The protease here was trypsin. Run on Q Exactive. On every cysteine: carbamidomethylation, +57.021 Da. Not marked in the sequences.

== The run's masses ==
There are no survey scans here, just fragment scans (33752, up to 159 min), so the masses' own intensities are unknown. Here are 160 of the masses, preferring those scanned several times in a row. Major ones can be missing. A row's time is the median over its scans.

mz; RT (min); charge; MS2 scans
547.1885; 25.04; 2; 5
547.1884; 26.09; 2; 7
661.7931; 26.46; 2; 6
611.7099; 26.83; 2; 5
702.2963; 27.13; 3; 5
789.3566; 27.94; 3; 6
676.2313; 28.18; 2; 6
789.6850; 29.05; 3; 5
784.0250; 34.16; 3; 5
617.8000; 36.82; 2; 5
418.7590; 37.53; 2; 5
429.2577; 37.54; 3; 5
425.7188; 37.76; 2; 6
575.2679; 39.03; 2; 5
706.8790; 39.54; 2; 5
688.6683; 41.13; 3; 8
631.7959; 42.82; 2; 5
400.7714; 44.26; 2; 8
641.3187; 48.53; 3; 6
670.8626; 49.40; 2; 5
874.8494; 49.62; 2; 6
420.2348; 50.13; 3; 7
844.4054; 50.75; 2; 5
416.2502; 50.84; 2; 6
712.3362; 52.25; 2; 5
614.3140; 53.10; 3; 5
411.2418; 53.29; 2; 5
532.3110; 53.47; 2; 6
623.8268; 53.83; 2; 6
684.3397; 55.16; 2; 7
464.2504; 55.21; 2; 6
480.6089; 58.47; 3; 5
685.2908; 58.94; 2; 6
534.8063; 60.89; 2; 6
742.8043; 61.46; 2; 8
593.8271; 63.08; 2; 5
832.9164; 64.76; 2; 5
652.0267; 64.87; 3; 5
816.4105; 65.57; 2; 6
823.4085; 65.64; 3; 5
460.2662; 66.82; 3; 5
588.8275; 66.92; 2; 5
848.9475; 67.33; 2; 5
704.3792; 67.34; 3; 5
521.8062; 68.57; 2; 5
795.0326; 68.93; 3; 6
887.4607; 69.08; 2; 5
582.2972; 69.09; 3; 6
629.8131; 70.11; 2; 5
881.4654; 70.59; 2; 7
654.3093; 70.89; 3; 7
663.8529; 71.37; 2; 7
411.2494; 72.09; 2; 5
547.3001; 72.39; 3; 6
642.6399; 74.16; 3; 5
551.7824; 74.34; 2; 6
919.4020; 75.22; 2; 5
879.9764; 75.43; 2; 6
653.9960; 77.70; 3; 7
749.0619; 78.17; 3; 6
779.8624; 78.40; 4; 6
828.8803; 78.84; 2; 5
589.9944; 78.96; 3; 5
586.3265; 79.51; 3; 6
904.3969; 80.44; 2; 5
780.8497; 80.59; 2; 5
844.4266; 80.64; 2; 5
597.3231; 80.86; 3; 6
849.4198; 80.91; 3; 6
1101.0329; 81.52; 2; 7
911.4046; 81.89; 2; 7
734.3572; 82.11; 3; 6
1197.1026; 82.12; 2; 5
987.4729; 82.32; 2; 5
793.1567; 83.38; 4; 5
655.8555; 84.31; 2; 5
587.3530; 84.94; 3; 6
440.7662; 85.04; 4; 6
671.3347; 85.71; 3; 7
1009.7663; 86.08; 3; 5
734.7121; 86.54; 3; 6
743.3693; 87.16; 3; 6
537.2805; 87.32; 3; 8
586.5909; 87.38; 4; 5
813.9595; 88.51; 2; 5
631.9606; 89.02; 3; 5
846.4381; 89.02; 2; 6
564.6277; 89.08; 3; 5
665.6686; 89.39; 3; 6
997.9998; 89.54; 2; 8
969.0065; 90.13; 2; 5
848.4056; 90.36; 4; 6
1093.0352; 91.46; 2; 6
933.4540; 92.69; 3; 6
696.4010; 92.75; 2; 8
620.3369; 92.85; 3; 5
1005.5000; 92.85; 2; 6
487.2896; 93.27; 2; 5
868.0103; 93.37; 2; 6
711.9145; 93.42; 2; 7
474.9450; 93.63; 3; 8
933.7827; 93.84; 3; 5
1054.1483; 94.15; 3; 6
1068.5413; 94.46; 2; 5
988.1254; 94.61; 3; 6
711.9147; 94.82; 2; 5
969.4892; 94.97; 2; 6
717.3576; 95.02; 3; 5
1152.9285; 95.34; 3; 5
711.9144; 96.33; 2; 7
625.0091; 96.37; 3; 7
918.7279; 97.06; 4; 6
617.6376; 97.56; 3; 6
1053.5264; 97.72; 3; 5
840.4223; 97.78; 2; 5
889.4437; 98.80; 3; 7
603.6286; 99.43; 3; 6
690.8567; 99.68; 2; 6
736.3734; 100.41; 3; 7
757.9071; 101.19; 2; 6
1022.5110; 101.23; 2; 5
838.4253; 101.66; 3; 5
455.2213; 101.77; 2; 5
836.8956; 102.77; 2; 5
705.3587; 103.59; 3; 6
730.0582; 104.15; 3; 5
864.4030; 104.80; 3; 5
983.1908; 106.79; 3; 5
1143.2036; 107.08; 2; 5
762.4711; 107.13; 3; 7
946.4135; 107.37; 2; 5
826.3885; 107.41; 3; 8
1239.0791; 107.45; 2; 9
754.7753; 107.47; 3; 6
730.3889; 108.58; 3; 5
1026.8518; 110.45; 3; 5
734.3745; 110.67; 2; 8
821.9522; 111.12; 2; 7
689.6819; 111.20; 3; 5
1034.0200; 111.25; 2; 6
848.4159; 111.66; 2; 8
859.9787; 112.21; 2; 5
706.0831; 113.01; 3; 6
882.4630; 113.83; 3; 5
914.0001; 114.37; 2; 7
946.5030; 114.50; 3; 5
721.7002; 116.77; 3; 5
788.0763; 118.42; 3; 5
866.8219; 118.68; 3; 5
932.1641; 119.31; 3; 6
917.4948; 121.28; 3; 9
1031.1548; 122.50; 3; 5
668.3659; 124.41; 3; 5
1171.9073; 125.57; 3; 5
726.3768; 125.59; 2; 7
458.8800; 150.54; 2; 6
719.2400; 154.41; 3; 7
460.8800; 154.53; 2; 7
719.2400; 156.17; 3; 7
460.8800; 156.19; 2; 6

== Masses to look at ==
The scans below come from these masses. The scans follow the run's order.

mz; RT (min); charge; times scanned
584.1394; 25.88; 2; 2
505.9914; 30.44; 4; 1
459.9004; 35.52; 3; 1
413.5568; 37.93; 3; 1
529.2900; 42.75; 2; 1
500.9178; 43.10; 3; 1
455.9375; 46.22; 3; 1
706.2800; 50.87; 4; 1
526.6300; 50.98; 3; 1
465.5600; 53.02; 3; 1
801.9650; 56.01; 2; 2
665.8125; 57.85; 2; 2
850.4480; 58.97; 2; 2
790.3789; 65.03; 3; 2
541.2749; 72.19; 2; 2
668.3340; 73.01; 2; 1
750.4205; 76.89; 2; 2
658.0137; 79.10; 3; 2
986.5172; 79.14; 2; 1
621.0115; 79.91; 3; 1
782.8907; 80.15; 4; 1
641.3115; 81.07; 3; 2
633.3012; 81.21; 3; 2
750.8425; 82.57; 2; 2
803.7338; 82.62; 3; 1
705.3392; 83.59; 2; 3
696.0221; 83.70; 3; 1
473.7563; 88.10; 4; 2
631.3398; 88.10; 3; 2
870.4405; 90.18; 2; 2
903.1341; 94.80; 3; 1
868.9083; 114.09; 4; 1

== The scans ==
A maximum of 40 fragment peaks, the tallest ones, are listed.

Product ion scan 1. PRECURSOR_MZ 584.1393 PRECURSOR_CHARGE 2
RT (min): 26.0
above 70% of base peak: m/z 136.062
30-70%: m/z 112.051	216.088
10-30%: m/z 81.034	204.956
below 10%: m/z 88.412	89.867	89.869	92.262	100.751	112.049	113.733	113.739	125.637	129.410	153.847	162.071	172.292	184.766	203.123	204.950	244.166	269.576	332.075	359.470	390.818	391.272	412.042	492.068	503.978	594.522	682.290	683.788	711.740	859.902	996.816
ID: not identified

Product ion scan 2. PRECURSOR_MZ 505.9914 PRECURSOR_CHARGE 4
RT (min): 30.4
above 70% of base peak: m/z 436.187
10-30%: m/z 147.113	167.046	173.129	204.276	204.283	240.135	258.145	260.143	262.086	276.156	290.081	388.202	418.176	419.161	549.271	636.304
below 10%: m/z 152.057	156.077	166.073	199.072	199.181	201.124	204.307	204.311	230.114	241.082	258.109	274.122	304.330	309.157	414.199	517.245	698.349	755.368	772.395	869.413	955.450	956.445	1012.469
ID: MKQEPVRTEDGNSICEK (confidence 0.99)
Annotated peaks: 147.113 y(1) | 276.156 y(2) | 436.187 y(3) | 549.271 y(4) | 636.304 y(5) | 260.143 b(2) | 388.202 b(3) | 517.245 b(4) | 258.145 y(2)-H2O | 418.176 y(3)-H2O | 419.161 y(3)-NH3 | 173.129 SI-CO internal | 201.124 SI internal | 230.114 QE-CO internal | 258.109 QE internal | 262.086 CE-CO internal | 274.122 IC internal | 290.081 CE internal | 698.349 PVRTED internal

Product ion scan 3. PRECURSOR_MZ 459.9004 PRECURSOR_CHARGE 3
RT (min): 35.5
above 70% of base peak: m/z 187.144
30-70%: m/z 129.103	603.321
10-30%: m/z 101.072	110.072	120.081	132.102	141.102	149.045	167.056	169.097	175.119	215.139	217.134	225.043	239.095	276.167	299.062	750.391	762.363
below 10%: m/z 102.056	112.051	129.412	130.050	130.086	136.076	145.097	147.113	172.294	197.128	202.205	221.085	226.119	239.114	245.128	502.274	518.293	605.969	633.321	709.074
ID: TLASDKEDLETR (confidence 0.95)
Annotated peaks: 175.119 y(1) | 276.167 y(2) | 518.293 y(4) | 633.321 y(5) | 762.363 y(6) | 215.139 b(2) | 197.128 b(2)-H2O | 187.144 a(2) | 102.056 imm. E

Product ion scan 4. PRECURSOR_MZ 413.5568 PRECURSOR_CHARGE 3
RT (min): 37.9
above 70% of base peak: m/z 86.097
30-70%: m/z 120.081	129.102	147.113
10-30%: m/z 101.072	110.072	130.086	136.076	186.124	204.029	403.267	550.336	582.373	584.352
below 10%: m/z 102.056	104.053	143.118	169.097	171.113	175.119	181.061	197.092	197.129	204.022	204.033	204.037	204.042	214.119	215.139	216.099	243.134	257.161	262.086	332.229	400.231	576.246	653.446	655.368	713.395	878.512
ID: VNM[+15.9949]SQLFAGKK (confidence 0.99)
Annotated peaks: 147.113 y(1) | 332.229 y(3) | 403.267 y(4) | 550.336 y(5) | 878.512 y(8) | 214.119 b(2) | 576.246 b(5) | 129.102 y(1)-H2O | 130.086 y(1)-NH3 | 197.092 b(2)-NH3 | 186.124 a(2) | 216.099 SQ internal | 257.161 AGK internal | 262.086 NM[+15.9949] internal | 86.097 imm. L/I | 101.072 imm. Q | 104.053 imm. M | 120.081 imm. F

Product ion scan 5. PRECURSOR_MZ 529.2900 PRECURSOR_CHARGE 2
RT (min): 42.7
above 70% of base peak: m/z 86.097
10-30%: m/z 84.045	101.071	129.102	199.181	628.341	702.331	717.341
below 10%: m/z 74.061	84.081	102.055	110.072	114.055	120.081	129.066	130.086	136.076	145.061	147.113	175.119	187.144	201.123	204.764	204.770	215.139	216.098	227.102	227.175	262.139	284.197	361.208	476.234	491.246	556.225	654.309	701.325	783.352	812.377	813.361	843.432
ID: no peptide assigned

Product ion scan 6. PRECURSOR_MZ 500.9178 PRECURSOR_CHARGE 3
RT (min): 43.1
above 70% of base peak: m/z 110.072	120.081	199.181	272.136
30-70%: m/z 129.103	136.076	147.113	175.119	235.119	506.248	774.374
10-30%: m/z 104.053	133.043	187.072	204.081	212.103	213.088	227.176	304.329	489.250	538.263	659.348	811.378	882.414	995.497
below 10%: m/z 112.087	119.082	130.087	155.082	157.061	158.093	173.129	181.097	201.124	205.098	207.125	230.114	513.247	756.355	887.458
ID: RDPHLACIAYER (confidence 0.99)
Annotated peaks: 175.119 y(1) | 538.263 y(4) | 811.378 y(6) | 882.414 y(7) | 995.497 y(8) | 272.136 b(2) | 506.248 b(4) | 158.093 y(1)-NH3 | 489.250 y(8)-H2O++ | 207.125 PH-CO internal | 213.088 DP internal | 235.119 PH internal | 110.072 imm. H | 112.087 imm. R-NH3 | 133.043 imm. C(cam) | 136.076 imm. Y

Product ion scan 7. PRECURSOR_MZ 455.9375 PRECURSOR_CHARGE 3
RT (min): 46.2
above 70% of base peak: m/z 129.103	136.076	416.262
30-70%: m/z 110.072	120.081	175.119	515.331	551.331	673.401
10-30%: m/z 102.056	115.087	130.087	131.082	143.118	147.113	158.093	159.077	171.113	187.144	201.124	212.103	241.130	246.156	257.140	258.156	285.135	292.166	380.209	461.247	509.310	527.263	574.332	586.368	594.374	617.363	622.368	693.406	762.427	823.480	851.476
ID: TRPPVAASAVGLAR (confidence 0.99)
Annotated peaks: 175.119 y(1) | 246.156 y(2) | 416.262 y(4) | 515.331 y(5) | 586.368 y(6) | 673.401 y(7) | 258.156 b(2) | 551.331 b(5) | 622.368 b(6) | 693.406 b(7) | 851.476 b(9) | 158.093 y(1)-NH3 | 241.130 b(2)-NH3 | 762.427 b(8)-H2O | 594.374 a(6) | 823.480 a(9)

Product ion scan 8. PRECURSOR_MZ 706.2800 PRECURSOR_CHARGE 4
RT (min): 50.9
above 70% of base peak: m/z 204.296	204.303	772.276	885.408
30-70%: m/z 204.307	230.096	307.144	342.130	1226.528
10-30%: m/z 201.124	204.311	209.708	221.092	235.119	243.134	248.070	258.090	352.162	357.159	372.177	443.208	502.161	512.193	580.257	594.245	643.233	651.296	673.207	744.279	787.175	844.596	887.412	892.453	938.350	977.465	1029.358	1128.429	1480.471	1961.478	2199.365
ID: VDHCMEPCVYGSCPEDPHACICK as its M+1 isotope (confidence 0.99)
Annotated peaks: 307.144 y(2) | 580.257 y(4) | 651.296 y(5) | 885.408 y(7) | 443.208 y(7)++ | 1226.528 y(10) | 352.162 b(3) | 512.193 b(4) | 643.233 b(5) | 772.276 b(6) | 1029.358 b(8) | 1128.429 b(9) | 744.279 a(6) | 342.130 PED internal | 357.159 PCV internal | 502.161 CPED internal

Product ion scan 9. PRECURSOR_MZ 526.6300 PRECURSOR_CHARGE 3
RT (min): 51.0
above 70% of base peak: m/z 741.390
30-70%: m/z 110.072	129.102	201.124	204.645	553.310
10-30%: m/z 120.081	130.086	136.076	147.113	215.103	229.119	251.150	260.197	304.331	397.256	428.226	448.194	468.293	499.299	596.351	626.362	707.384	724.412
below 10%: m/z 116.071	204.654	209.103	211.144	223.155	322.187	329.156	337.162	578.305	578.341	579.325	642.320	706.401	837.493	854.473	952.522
ID: GRDVVVDIQQAHLK (confidence 0.99)
Annotated peaks: 147.113 y(1) | 260.197 y(2) | 397.256 y(3) | 468.293 y(4) | 596.351 y(5) | 724.412 y(6) | 837.493 y(7) | 952.522 y(8) | 329.156 b(3) | 428.226 b(4) | 626.362 b(6) | 741.390 b(7) | 854.473 b(8) | 129.102 y(1)-H2O | 130.086 y(1)-NH3 | 579.325 y(5)-NH3 | 707.384 y(6)-NH3 | 201.124 DI-CO internal | 209.103 AH internal | 215.103 DV internal | 223.155 HL-CO internal | 229.119 DI internal | 251.150 HL internal | 322.187 AHL internal | 337.162 QAH internal | 110.072 imm. H

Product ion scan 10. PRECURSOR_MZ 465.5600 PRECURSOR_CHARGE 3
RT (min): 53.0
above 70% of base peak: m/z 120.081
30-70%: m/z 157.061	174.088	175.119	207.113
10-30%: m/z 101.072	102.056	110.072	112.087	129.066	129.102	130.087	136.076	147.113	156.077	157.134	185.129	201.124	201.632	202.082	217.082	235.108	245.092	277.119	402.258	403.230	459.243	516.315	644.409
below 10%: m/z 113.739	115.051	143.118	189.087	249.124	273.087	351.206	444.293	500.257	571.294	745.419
ID: NSFESELADARR (confidence 0.90)
Annotated peaks: 175.119 y(1) | 402.258 y(3) | 201.632 y(3)++ | 351.206 y(6)++ | 459.243 y(8)++ | 202.082 b(2) | 500.257 y(4)-NH3 | 571.294 y(5)-NH3 | 174.088 a(2) | 102.056 imm. E | 112.087 imm. R-NH3 | 120.081 imm. F

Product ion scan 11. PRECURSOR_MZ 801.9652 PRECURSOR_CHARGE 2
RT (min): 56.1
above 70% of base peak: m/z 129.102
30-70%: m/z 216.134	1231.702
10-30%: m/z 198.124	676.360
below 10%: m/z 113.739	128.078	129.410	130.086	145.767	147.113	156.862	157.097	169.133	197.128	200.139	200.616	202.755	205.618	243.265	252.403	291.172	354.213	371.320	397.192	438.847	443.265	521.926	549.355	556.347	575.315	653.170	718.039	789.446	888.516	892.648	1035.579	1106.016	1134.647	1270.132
ID: GVSKPVFVITTGAQAK (confidence 0.99)
Annotated peaks: 147.113 y(1) | 575.315 y(6) | 676.360 y(7) | 789.446 y(8) | 888.516 y(9) | 1035.579 y(10) | 1134.647 y(11) | 1231.702 y(12) | 157.097 b(2) | 130.086 y(1)-NH3 | 200.139 y(2)-H2O | 354.213 b(4)-H2O | 129.102 a(2) | 216.134 a(3) | 169.133 PV-CO internal | 197.128 PV internal | 443.265 PVFV internal | 556.347 PVFVI internal

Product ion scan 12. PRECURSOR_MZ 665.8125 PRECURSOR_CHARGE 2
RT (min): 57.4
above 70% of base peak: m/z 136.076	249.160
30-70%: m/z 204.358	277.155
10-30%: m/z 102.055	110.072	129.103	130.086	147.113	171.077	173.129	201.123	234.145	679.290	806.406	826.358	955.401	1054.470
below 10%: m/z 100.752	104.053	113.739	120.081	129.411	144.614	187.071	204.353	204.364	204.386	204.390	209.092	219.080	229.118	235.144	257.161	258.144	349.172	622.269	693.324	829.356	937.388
ID: IYVEFGSADDSK (confidence 0.99)
Annotated peaks: 147.113 y(1) | 234.145 y(2) | 349.172 y(3) | 622.269 y(6) | 679.290 y(7) | 826.358 y(8) | 955.401 y(9) | 1054.470 y(10) | 277.155 b(2) | 129.103 y(1)-H2O | 130.086 y(1)-NH3 | 937.388 y(9)-H2O | 249.160 a(2) | 187.071 AD internal | 201.123 VE-CO internal | 229.118 VE internal | 102.055 imm. E | 120.081 imm. F | 136.076 imm. Y

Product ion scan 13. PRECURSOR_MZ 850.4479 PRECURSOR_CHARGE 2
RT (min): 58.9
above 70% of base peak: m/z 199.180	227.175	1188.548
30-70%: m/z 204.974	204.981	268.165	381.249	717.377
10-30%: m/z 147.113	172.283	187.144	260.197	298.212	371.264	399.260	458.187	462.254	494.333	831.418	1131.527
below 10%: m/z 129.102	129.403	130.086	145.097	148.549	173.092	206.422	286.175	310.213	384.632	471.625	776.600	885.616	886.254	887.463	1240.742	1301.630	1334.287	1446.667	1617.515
ID: LLATLGGNENPSASDIK (confidence 0.99)
Annotated peaks: 147.113 y(1) | 260.197 y(2) | 462.254 y(4) | 717.377 y(7) | 831.418 y(8) | 1131.527 y(11) | 1188.548 y(12) | 1301.630 y(13) | 227.175 b(2) | 298.212 b(3) | 399.260 b(4) | 129.102 y(1)-H2O | 130.086 y(1)-NH3 | 381.249 b(4)-H2O | 494.333 b(5)-H2O | 199.180 a(2) | 371.264 a(4) | 145.097 AT-CO internal | 173.092 AT internal | 268.165 LAT-H2O internal | 286.175 LAT internal | 458.187 PSASD internal

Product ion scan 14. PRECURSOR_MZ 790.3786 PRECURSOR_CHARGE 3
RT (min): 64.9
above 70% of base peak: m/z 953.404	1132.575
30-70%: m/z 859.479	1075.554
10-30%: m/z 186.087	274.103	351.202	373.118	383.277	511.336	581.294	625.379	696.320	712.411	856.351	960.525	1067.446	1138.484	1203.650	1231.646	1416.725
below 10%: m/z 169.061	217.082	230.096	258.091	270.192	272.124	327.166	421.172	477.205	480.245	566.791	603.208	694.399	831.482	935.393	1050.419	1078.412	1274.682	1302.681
ID: RILQNSFTDGVANPCDTEGFK (confidence 0.99)
Annotated peaks: 351.202 y(3) | 480.245 y(4) | 581.294 y(5) | 696.320 y(6) | 856.351 y(7) | 953.404 y(8) | 477.205 y(8)++ | 1067.446 y(9) | 1138.484 y(10) | 270.192 b(2) | 383.277 b(3) | 511.336 b(4) | 625.379 b(5) | 712.411 b(6) | 859.479 b(7) | 960.525 b(8) | 1075.554 b(9) | 1132.575 b(10) | 566.791 b(10)++ | 1231.646 b(11) | 1302.681 b(12) | 1416.725 b(13) | 935.393 y(8)-H2O | 1050.419 y(9)-NH3 | 694.399 b(6)-H2O | 831.482 a(7) | 1203.650 a(11) | 1274.682 a(12) | 186.087 AN internal | 217.082 TD internal | 230.096 PC-CO internal | 258.091 PC internal | 272.124 DGV internal | 274.103 TDG internal | 373.118 PCD internal | 421.172 FTDG internal | 603.208 PCDTE internal

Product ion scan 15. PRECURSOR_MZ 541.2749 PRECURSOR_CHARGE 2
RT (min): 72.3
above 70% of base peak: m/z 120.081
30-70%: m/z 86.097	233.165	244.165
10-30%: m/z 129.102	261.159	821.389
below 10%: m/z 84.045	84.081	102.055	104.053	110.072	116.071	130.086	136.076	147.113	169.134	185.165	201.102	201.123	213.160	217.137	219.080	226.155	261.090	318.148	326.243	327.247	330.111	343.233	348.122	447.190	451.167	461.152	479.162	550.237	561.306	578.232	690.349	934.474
ID: FLMESMVPK (confidence 0.99)
Annotated peaks: 147.113 y(1) | 244.165 y(2) | 343.233 y(3) | 561.306 y(5) | 690.349 y(6) | 821.389 y(7) | 934.474 y(8) | 261.159 b(2) | 129.102 y(1)-H2O | 130.086 y(1)-NH3 | 226.155 y(2)-H2O | 233.165 a(2) | 219.080 SM internal | 261.090 ME internal | 318.148 SMV internal | 330.111 MES-H2O internal | 348.122 MES internal | 447.190 ESMV internal | 479.162 MESM internal | 84.045 imm. E-H2O | 84.081 imm. K-NH3 | 86.097 imm. L/I | 102.055 imm. E | 104.053 imm. M | 120.081 imm. F

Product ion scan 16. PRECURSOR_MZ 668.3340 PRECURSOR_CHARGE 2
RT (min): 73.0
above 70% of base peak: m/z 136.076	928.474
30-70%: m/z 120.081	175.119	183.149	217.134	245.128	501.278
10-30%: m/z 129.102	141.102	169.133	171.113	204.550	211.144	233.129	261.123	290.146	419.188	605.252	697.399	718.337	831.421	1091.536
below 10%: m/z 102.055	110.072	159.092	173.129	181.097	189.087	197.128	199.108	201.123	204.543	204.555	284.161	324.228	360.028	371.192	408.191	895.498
ID: FPYPIIADEDR (confidence 0.99)
Annotated peaks: 175.119 y(1) | 290.146 y(2) | 419.188 y(3) | 605.252 y(5) | 718.337 y(6) | 831.421 y(7) | 928.474 y(8) | 1091.536 y(9) | 245.128 b(2) | 408.191 b(3) | 217.134 a(2) | 183.149 PI-CO internal | 211.144 PI internal | 233.129 PY-CO internal | 261.123 PY internal | 324.228 PII internal | 102.055 imm. E | 120.081 imm. F | 136.076 imm. Y

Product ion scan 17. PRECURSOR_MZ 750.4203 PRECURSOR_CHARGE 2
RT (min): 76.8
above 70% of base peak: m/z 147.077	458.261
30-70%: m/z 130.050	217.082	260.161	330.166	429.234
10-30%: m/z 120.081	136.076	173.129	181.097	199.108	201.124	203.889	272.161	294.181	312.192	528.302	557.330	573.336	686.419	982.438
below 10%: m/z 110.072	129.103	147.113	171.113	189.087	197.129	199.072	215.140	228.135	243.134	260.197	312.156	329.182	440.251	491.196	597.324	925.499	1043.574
ID: SEIVVQTSVVPTLQ (confidence 0.99)
Annotated peaks: 147.077 y(1) | 260.161 y(2) | 458.261 y(4) | 557.330 y(5) | 217.082 b(2) | 330.166 b(3) | 429.234 b(4) | 528.302 b(5) | 130.050 y(1)-NH3 | 243.134 y(2)-NH3 | 440.251 y(4)-H2O | 199.072 b(2)-H2O | 312.156 b(3)-H2O | 925.499 b(9)-H2O | 189.087 a(2) | 171.113 PT-CO internal | 181.097 PT-H2O internal | 197.129 VP internal | 199.108 PT internal | 215.140 TL internal | 228.135 VQ internal | 294.181 PTL-H2O internal | 312.192 PTL internal | 329.182 VQT internal

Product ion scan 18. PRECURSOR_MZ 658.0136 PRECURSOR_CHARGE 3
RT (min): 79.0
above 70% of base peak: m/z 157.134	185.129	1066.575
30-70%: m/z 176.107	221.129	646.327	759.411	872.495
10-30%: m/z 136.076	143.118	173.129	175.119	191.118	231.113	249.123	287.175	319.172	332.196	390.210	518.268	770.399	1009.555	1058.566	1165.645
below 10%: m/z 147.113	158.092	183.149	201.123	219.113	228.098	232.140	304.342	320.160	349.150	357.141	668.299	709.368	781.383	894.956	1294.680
ID: IAFTGSTEVGHLIQQASGR (confidence 0.99)
Annotated peaks: 175.119 y(1) | 232.140 y(2) | 319.172 y(3) | 390.210 y(4) | 518.268 y(5) | 646.327 y(6) | 759.411 y(7) | 872.495 y(8) | 1009.555 y(9) | 1066.575 y(10) | 1165.645 y(11) | 1294.680 y(12) | 770.399 y(15)++ | 185.129 b(2) | 332.196 b(3) | 158.092 y(1)-NH3 | 157.134 a(2) | 191.118 AF-CO internal | 219.113 AF internal | 221.129 FT-CO internal | 231.113 FT-H2O internal | 249.123 FT internal | 320.160 AFT internal

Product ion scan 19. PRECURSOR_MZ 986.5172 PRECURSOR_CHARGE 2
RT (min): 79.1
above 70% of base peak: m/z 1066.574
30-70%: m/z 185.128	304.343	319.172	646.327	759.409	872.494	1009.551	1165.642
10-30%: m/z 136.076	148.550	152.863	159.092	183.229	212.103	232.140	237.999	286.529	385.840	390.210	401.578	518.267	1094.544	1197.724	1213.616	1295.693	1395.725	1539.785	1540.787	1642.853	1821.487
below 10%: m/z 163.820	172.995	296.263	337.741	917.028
Same neutral mass as scan 18, at another charge and at about the same time. Shared peaks include that scan's y(4), y(5), y(6), y(7), y(8), y(9), y(10) and y(11).
ID: IAFTGSTEVGHLIQQASGR (confidence 0.99)
Annotated peaks: 232.140 y(2) | 319.172 y(3) | 390.210 y(4) | 518.267 y(5) | 646.327 y(6) | 759.409 y(7) | 872.494 y(8) | 1009.551 y(9) | 1066.574 y(10) | 1165.642 y(11) | 1395.725 y(13) | 1539.785 y(15) | 185.128 b(2) | 1213.616 b(12) | 1540.787 y(15) iso1

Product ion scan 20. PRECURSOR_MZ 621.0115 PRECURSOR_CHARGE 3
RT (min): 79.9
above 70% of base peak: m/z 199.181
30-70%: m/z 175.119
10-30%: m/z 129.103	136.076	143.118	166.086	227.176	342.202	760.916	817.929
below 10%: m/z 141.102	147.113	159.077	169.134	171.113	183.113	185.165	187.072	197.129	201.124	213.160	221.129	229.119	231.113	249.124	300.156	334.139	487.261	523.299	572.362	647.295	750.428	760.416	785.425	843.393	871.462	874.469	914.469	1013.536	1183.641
ID: IIDAFTGLVETEQLRR (confidence 0.90)
Annotated peaks: 175.119 y(1) | 572.362 y(4) | 760.416 y(13)++ | 817.929 y(14)++ | 874.469 y(15)++ | 227.176 b(2) | 342.202 b(3) | 785.425 y(6)-NH3 | 914.469 y(7)-NH3 | 1013.536 y(8)-NH3 | 1183.641 y(10)-NH3 | 199.181 a(2) | 143.118 GL-CO internal | 159.077 TG internal | 171.113 GL internal | 185.165 LV-CO internal | 187.072 DA internal | 201.124 ID-CO internal | 213.160 LV internal | 221.129 FT-CO internal | 229.119 ID internal | 231.113 FT-H2O internal | 249.124 FT internal | 300.156 IDA internal | 334.139 DAF internal

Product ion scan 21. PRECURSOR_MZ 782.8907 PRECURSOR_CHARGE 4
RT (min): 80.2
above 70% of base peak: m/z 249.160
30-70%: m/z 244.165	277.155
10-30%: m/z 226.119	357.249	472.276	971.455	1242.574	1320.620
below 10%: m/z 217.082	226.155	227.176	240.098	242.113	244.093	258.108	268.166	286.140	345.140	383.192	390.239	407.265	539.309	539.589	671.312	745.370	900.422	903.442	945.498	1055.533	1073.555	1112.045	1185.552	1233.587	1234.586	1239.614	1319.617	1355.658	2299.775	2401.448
ID: YLIATSEQPIAALHRDEWMSASADDLPK (confidence 0.90)
Annotated peaks: 244.165 y(2) | 357.249 y(3) | 472.276 y(4) | 745.370 y(7) | 903.442 y(9) | 971.455 y(17)++ | 1112.045 y(20)++ | 277.155 b(2) | 390.239 b(3) | 226.155 y(2)-H2O | 1320.620 b(24)-NH3++ | 249.160 a(2) | 217.082 SE internal | 226.119 QP internal | 227.176 LI internal | 240.098 EQ-H2O internal | 258.108 EQ internal | 345.140 SEQ internal

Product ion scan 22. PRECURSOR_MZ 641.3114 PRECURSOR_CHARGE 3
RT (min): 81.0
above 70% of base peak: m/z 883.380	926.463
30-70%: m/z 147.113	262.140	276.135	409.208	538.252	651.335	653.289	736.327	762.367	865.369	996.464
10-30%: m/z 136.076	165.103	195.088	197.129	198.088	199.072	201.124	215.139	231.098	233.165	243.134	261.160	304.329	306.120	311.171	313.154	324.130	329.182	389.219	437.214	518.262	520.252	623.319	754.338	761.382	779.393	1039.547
ID: HGELTDTEIFQLEFDK (confidence 0.99)
Annotated peaks: 147.113 y(1) | 262.140 y(2) | 409.208 y(3) | 651.335 y(5) | 779.393 y(6) | 926.463 y(7) | 1039.547 y(8) | 195.088 b(2) | 324.130 b(3) | 437.214 b(4) | 653.289 b(6) | 754.338 b(7) | 883.380 b(8) | 996.464 b(9) | 761.382 y(6)-H2O | 762.367 y(6)-NH3 | 306.120 b(3)-H2O | 520.252 b(5)-H2O | 736.327 b(7)-H2O | 865.369 b(8)-H2O | 197.129 LT-H2O internal | 215.139 LT internal | 231.098 TE internal | 233.165 IF-CO internal | 243.134 EL internal | 261.160 IF internal | 276.135 FQ internal | 389.219 IFQ internal | 518.262 EIFQ internal

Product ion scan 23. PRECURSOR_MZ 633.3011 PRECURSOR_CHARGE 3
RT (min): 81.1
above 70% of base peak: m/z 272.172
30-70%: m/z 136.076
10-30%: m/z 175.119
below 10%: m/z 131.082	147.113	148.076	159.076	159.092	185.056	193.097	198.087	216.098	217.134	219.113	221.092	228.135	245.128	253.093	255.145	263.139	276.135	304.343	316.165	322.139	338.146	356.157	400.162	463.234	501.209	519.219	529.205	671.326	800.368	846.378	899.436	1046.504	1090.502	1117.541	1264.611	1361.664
ID: YGTGGTPFAFVEFHDPR (confidence 0.99)
Annotated peaks: 175.119 y(1) | 272.172 y(2) | 671.326 y(5) | 800.368 y(6) | 899.436 y(7) | 1046.504 y(8) | 1117.541 y(9) | 1264.611 y(10) | 1361.664 y(11) | 221.092 b(2) | 322.139 b(3) | 255.145 y(2)-NH3 | 519.219 b(6)-H2O | 193.097 a(2) | 131.082 GT-CO internal | 159.076 GT internal | 198.087 GTG-H2O internal | 216.098 GTG internal | 217.134 PF-CO internal | 219.113 FA internal | 245.128 PF internal | 253.093 HD internal | 316.165 PFA internal | 400.162 FHD internal | 463.234 PFAF internal | 529.205 EFHD internal | 136.076 imm. Y

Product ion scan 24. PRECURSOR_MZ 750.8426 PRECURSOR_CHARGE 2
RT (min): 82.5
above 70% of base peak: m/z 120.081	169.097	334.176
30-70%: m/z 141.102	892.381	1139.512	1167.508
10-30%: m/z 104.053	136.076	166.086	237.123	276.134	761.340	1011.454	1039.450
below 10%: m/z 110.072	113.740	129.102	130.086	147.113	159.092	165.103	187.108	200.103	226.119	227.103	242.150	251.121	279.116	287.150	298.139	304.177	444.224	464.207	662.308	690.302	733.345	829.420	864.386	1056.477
ID: FRCPEAMFQPAF (confidence 0.99)
Annotated peaks: 166.086 y(1) | 237.123 y(2) | 334.176 y(3) | 304.177 b(2) | 464.207 b(3) | 690.302 b(5) | 761.340 b(6) | 892.381 b(7) | 1039.450 b(8) | 1167.508 b(9) | 444.224 y(4)-H2O | 287.150 b(2)-NH3 | 662.308 a(5) | 733.345 a(6) | 864.386 a(7) | 1011.454 a(8) | 1139.512 a(9) | 141.102 PA-CO internal | 169.097 PA internal | 226.119 QP internal | 227.103 PE internal | 251.121 MF-CO internal | 276.134 FQ internal | 279.116 MF internal | 298.139 PEA internal | 104.053 imm. M | 120.081 imm. F

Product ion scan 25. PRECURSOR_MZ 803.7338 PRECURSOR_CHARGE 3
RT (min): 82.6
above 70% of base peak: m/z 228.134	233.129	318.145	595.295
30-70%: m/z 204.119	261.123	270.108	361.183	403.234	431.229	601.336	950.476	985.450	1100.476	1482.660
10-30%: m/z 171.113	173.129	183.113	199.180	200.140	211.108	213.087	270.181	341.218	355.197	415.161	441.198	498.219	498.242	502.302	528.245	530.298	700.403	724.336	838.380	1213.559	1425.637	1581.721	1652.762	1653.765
ID: INPYGIVAVGPDLDFNEPHGRE (confidence 0.99)
Annotated peaks: 361.183 y(3) | 498.242 y(4) | 595.295 y(5) | 724.336 y(6) | 838.380 y(7) | 985.450 y(8) | 1100.476 y(9) | 1213.559 y(10) | 1425.637 y(12) | 1482.660 y(13) | 1581.721 y(14) | 1652.762 y(15) | 228.134 b(2) | 211.108 b(2)-NH3 | 528.245 b(5)-NH3 | 200.140 a(2) | 171.113 GI internal | 213.087 PD internal | 233.129 PY-CO internal | 261.123 PY internal | 270.108 GPD internal | 270.181 GIV internal | 318.145 PYG internal | 341.218 GIVA internal | 431.229 PYGI internal | 441.198 PDLD internal | 530.298 PYGIV internal | 601.336 PYGIVA internal | 1653.765 y(15) iso1

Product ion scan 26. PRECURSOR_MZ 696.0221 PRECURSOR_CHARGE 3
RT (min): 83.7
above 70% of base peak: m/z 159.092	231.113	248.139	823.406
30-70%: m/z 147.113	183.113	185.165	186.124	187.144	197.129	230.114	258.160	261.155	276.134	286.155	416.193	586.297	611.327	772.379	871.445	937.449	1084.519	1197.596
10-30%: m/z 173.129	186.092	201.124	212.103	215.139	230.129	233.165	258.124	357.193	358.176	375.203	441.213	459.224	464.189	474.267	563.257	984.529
ID: QFVTQWVIFNPDHNVNK (confidence 0.99)
Annotated peaks: 147.113 y(1) | 261.155 y(2) | 474.267 y(4) | 611.327 y(5) | 823.406 y(7) | 937.449 y(8) | 1084.519 y(9) | 1197.596 y(10) | 276.134 b(2) | 375.203 b(3) | 258.124 b(2)-H2O | 357.193 b(3)-H2O | 358.176 b(3)-NH3 | 459.224 b(4)-NH3 | 586.297 b(5)-H2O | 772.379 b(6)-H2O | 871.445 b(7)-H2O | 984.529 b(8)-H2O | 248.139 a(2) | 173.129 VT-CO internal | 183.113 VT-H2O internal | 201.124 VT internal | 212.103 NP internal | 230.114 TQ internal | 258.160 WV-CO internal | 286.155 WV internal | 416.193 TQW internal | 464.189 NPDH internal | 563.257 PDHNV internal | 159.092 imm. W

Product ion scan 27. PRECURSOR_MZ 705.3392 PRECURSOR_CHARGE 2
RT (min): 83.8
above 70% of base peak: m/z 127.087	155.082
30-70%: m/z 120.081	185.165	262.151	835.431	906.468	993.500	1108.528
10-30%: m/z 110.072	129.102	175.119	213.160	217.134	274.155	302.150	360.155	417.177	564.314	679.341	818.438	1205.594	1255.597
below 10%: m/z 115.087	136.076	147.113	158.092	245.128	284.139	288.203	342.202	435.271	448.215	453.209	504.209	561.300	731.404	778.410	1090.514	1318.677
ID: GPFDSAGVDEFLR (confidence 0.99)
Annotated peaks: 175.119 y(1) | 288.203 y(2) | 435.271 y(3) | 564.314 y(4) | 679.341 y(5) | 778.410 y(6) | 835.431 y(7) | 906.468 y(8) | 993.500 y(9) | 1108.528 y(10) | 1255.597 y(11) | 155.082 b(2) | 302.150 b(3) | 417.177 b(4) | 504.209 b(5) | 158.092 y(1)-NH3 | 1090.514 y(10)-H2O | 284.139 b(3)-H2O | 127.087 a(2) | 274.155 a(3) | 217.134 PF-CO internal | 245.128 PF internal | 360.155 PFD internal | 120.081 imm. F

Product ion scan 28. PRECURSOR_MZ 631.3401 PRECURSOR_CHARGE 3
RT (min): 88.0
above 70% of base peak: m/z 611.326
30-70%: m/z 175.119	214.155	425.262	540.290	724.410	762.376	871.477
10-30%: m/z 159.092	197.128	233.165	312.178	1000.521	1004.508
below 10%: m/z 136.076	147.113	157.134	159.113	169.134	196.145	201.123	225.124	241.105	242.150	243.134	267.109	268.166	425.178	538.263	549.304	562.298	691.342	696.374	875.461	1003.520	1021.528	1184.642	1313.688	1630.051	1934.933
ID: QILSHEALEFLADLHR (confidence 0.99)
Annotated peaks: 175.119 y(1) | 312.178 y(2) | 425.262 y(3) | 540.290 y(4) | 611.326 y(5) | 724.410 y(6) | 871.477 y(7) | 1000.521 y(8) | 1184.642 y(10) | 1313.688 y(11) | 242.150 b(2) | 1021.528 b(9) | 225.124 b(2)-NH3 | 562.298 b(5)-NH3 | 691.342 b(6)-NH3 | 762.376 b(7)-NH3 | 875.461 b(8)-NH3 | 1003.520 b(9)-H2O | 1004.508 b(9)-NH3 | 214.155 a(2) | 201.123 LS internal | 243.134 LE internal | 267.109 HE internal | 425.178 SHEA internal

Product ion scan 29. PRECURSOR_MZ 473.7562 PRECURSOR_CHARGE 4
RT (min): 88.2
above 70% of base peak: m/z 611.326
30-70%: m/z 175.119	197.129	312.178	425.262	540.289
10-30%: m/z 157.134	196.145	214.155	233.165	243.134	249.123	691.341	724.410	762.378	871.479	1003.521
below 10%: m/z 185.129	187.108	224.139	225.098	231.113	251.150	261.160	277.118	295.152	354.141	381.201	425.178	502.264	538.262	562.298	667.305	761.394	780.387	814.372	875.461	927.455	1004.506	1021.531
The same neutral mass as scan 28, in a different charge state and at about the same time. Shared peaks include that scan's b(9), y(1), y(2), y(3), y(4), y(5), y(6) and y(7).
ID: QILSHEALEFLADLHR (confidence 0.90)
Annotated peaks: 175.119 y(1) | 312.178 y(2) | 425.262 y(3) | 540.289 y(4) | 611.326 y(5) | 724.410 y(6) | 871.479 y(7) | 1021.531 b(9) | 295.152 y(2)-NH3 | 224.139 b(2)-H2O | 562.298 b(5)-NH3 | 691.341 b(6)-NH3 | 761.394 b(7)-H2O | 762.378 b(7)-NH3 | 381.201 b(7)-H2O++ | 875.461 b(8)-NH3 | 1003.521 b(9)-H2O | 1004.506 b(9)-NH3 | 502.264 b(9)-H2O++ | 214.155 a(2) | 157.134 AL-CO internal | 185.129 AL internal | 225.098 SH internal | 233.165 FL-CO internal | 243.134 LE internal | 249.123 EF-CO internal | 251.150 LH internal | 261.160 FL internal | 277.118 EF internal | 354.141 SHE internal | 425.178 SHEA internal

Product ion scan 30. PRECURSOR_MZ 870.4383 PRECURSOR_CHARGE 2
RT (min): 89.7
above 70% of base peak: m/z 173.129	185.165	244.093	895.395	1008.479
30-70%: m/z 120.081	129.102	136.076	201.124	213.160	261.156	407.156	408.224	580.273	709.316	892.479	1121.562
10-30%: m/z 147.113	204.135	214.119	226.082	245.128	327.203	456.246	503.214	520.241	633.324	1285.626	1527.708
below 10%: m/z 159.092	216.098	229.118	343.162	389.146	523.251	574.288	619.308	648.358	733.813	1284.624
ID: IVNEYLLWEGDFGGK (confidence 0.99)
Annotated peaks: 147.113 y(1) | 204.135 y(2) | 261.156 y(3) | 408.224 y(4) | 523.251 y(5) | 580.273 y(6) | 709.316 y(7) | 895.395 y(8) | 1008.479 y(9) | 1121.562 y(10) | 1284.624 y(11) | 1527.708 y(13) | 213.160 b(2) | 327.203 b(3) | 456.246 b(4) | 619.308 b(5) | 129.102 y(1)-H2O | 185.165 a(2) | 214.119 VN internal | 216.098 NE-CO internal | 226.082 NE-H2O internal | 244.093 NE internal | 343.162 VNE internal | 389.146 NEY-H2O internal | 407.156 NEY internal | 520.241 NEYL internal | 120.081 imm. F | 136.076 imm. Y | 159.092 imm. W

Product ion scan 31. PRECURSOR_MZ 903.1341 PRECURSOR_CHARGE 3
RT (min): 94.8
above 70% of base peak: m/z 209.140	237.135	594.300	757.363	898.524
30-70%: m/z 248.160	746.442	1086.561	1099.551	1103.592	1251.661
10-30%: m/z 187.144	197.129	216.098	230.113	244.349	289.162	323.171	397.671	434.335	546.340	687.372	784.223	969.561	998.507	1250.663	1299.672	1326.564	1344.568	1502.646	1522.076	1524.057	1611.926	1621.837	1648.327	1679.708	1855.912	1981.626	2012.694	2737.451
ID: HVPVIYVDYPGPASLTQIYGTFNR (confidence 0.90)
Annotated peaks: 289.162 y(2) | 594.300 y(5) | 757.363 y(6) | 998.507 y(8) | 1099.551 y(9) | 1299.672 y(11) | 1621.837 y(15) | 237.135 b(2) | 546.340 b(5) | 1086.561 b(9) | 209.140 a(2) | 197.129 VP internal | 230.113 TQ internal | 323.171 PGPA internal | 687.372 PVIYVD internal

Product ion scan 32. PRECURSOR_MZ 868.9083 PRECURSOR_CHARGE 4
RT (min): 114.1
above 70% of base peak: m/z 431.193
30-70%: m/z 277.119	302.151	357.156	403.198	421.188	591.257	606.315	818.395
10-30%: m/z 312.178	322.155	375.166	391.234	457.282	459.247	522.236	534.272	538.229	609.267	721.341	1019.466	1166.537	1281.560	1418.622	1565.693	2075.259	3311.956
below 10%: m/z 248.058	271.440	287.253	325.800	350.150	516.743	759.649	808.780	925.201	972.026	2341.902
ID: STWYALPGFEPDSPFLVFHDFSNPDFFHR (confidence 0.90)
Annotated peaks: 312.178 y(2) | 459.247 y(3) | 606.315 y(4) | 721.341 y(5) | 818.395 y(6) | 1019.466 y(8) | 1166.537 y(9) | 1281.560 y(10) | 1418.622 y(11) | 1565.693 y(12) | 375.166 b(3) | 538.229 b(4) | 609.267 b(5) | 357.156 b(3)-H2O | 591.257 b(5)-H2O | 277.119 FE internal | 302.151 PGF internal | 322.155 WY-CO internal | 350.150 WY internal | 421.188 WYA internal | 431.193 PGFE internal | 457.282 PFLV internal | 522.236 TWYA internal | 534.272 WYAL internal

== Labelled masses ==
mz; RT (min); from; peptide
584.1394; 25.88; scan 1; unassigned
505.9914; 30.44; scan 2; MKQEPVRTEDGNSICEK
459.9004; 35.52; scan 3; TLASDKEDLETR
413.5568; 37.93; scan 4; VNM[+15.9949]SQLFAGKK
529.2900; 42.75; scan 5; unassigned
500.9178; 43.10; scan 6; RDPHLACIAYER
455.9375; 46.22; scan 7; TRPPVAASAVGLAR
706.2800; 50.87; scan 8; VDHCMEPCVYGSCPEDPHACICK as its M+1 isotope
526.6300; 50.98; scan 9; GRDVVVDIQQAHLK
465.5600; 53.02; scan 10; NSFESELADARR
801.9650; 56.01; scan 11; GVSKPVFVITTGAQAK
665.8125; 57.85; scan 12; IYVEFGSADDSK
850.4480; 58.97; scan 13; LLATLGGNENPSASDIK
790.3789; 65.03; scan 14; RILQNSFTDGVANPCDTEGFK
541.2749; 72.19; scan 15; FLMESMVPK
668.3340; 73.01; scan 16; FPYPIIADEDR
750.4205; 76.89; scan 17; SEIVVQTSVVPTLQ
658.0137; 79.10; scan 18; IAFTGSTEVGHLIQQASGR
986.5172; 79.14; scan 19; IAFTGSTEVGHLIQQASGR
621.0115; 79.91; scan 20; IIDAFTGLVETEQLRR
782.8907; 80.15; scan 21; YLIATSEQPIAALHRDEWMSASADDLPK
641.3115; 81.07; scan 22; HGELTDTEIFQLEFDK
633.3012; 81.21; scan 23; YGTGGTPFAFVEFHDPR
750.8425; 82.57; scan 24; FRCPEAMFQPAF
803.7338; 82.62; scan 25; INPYGIVAVGPDLDFNEPHGRE
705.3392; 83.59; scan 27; GPFDSAGVDEFLR
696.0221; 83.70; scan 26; QFVTQWVIFNPDHNVNK
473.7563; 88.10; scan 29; QILSHEALEFLADLHR
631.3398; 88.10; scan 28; QILSHEALEFLADLHR
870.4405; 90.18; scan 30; IVNEYLLWEGDFGGK
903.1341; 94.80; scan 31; HVPVIYVDYPGPASLTQIYGTFNR
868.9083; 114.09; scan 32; STWYALPGFEPDSPFLVFHDFSNPDFFHR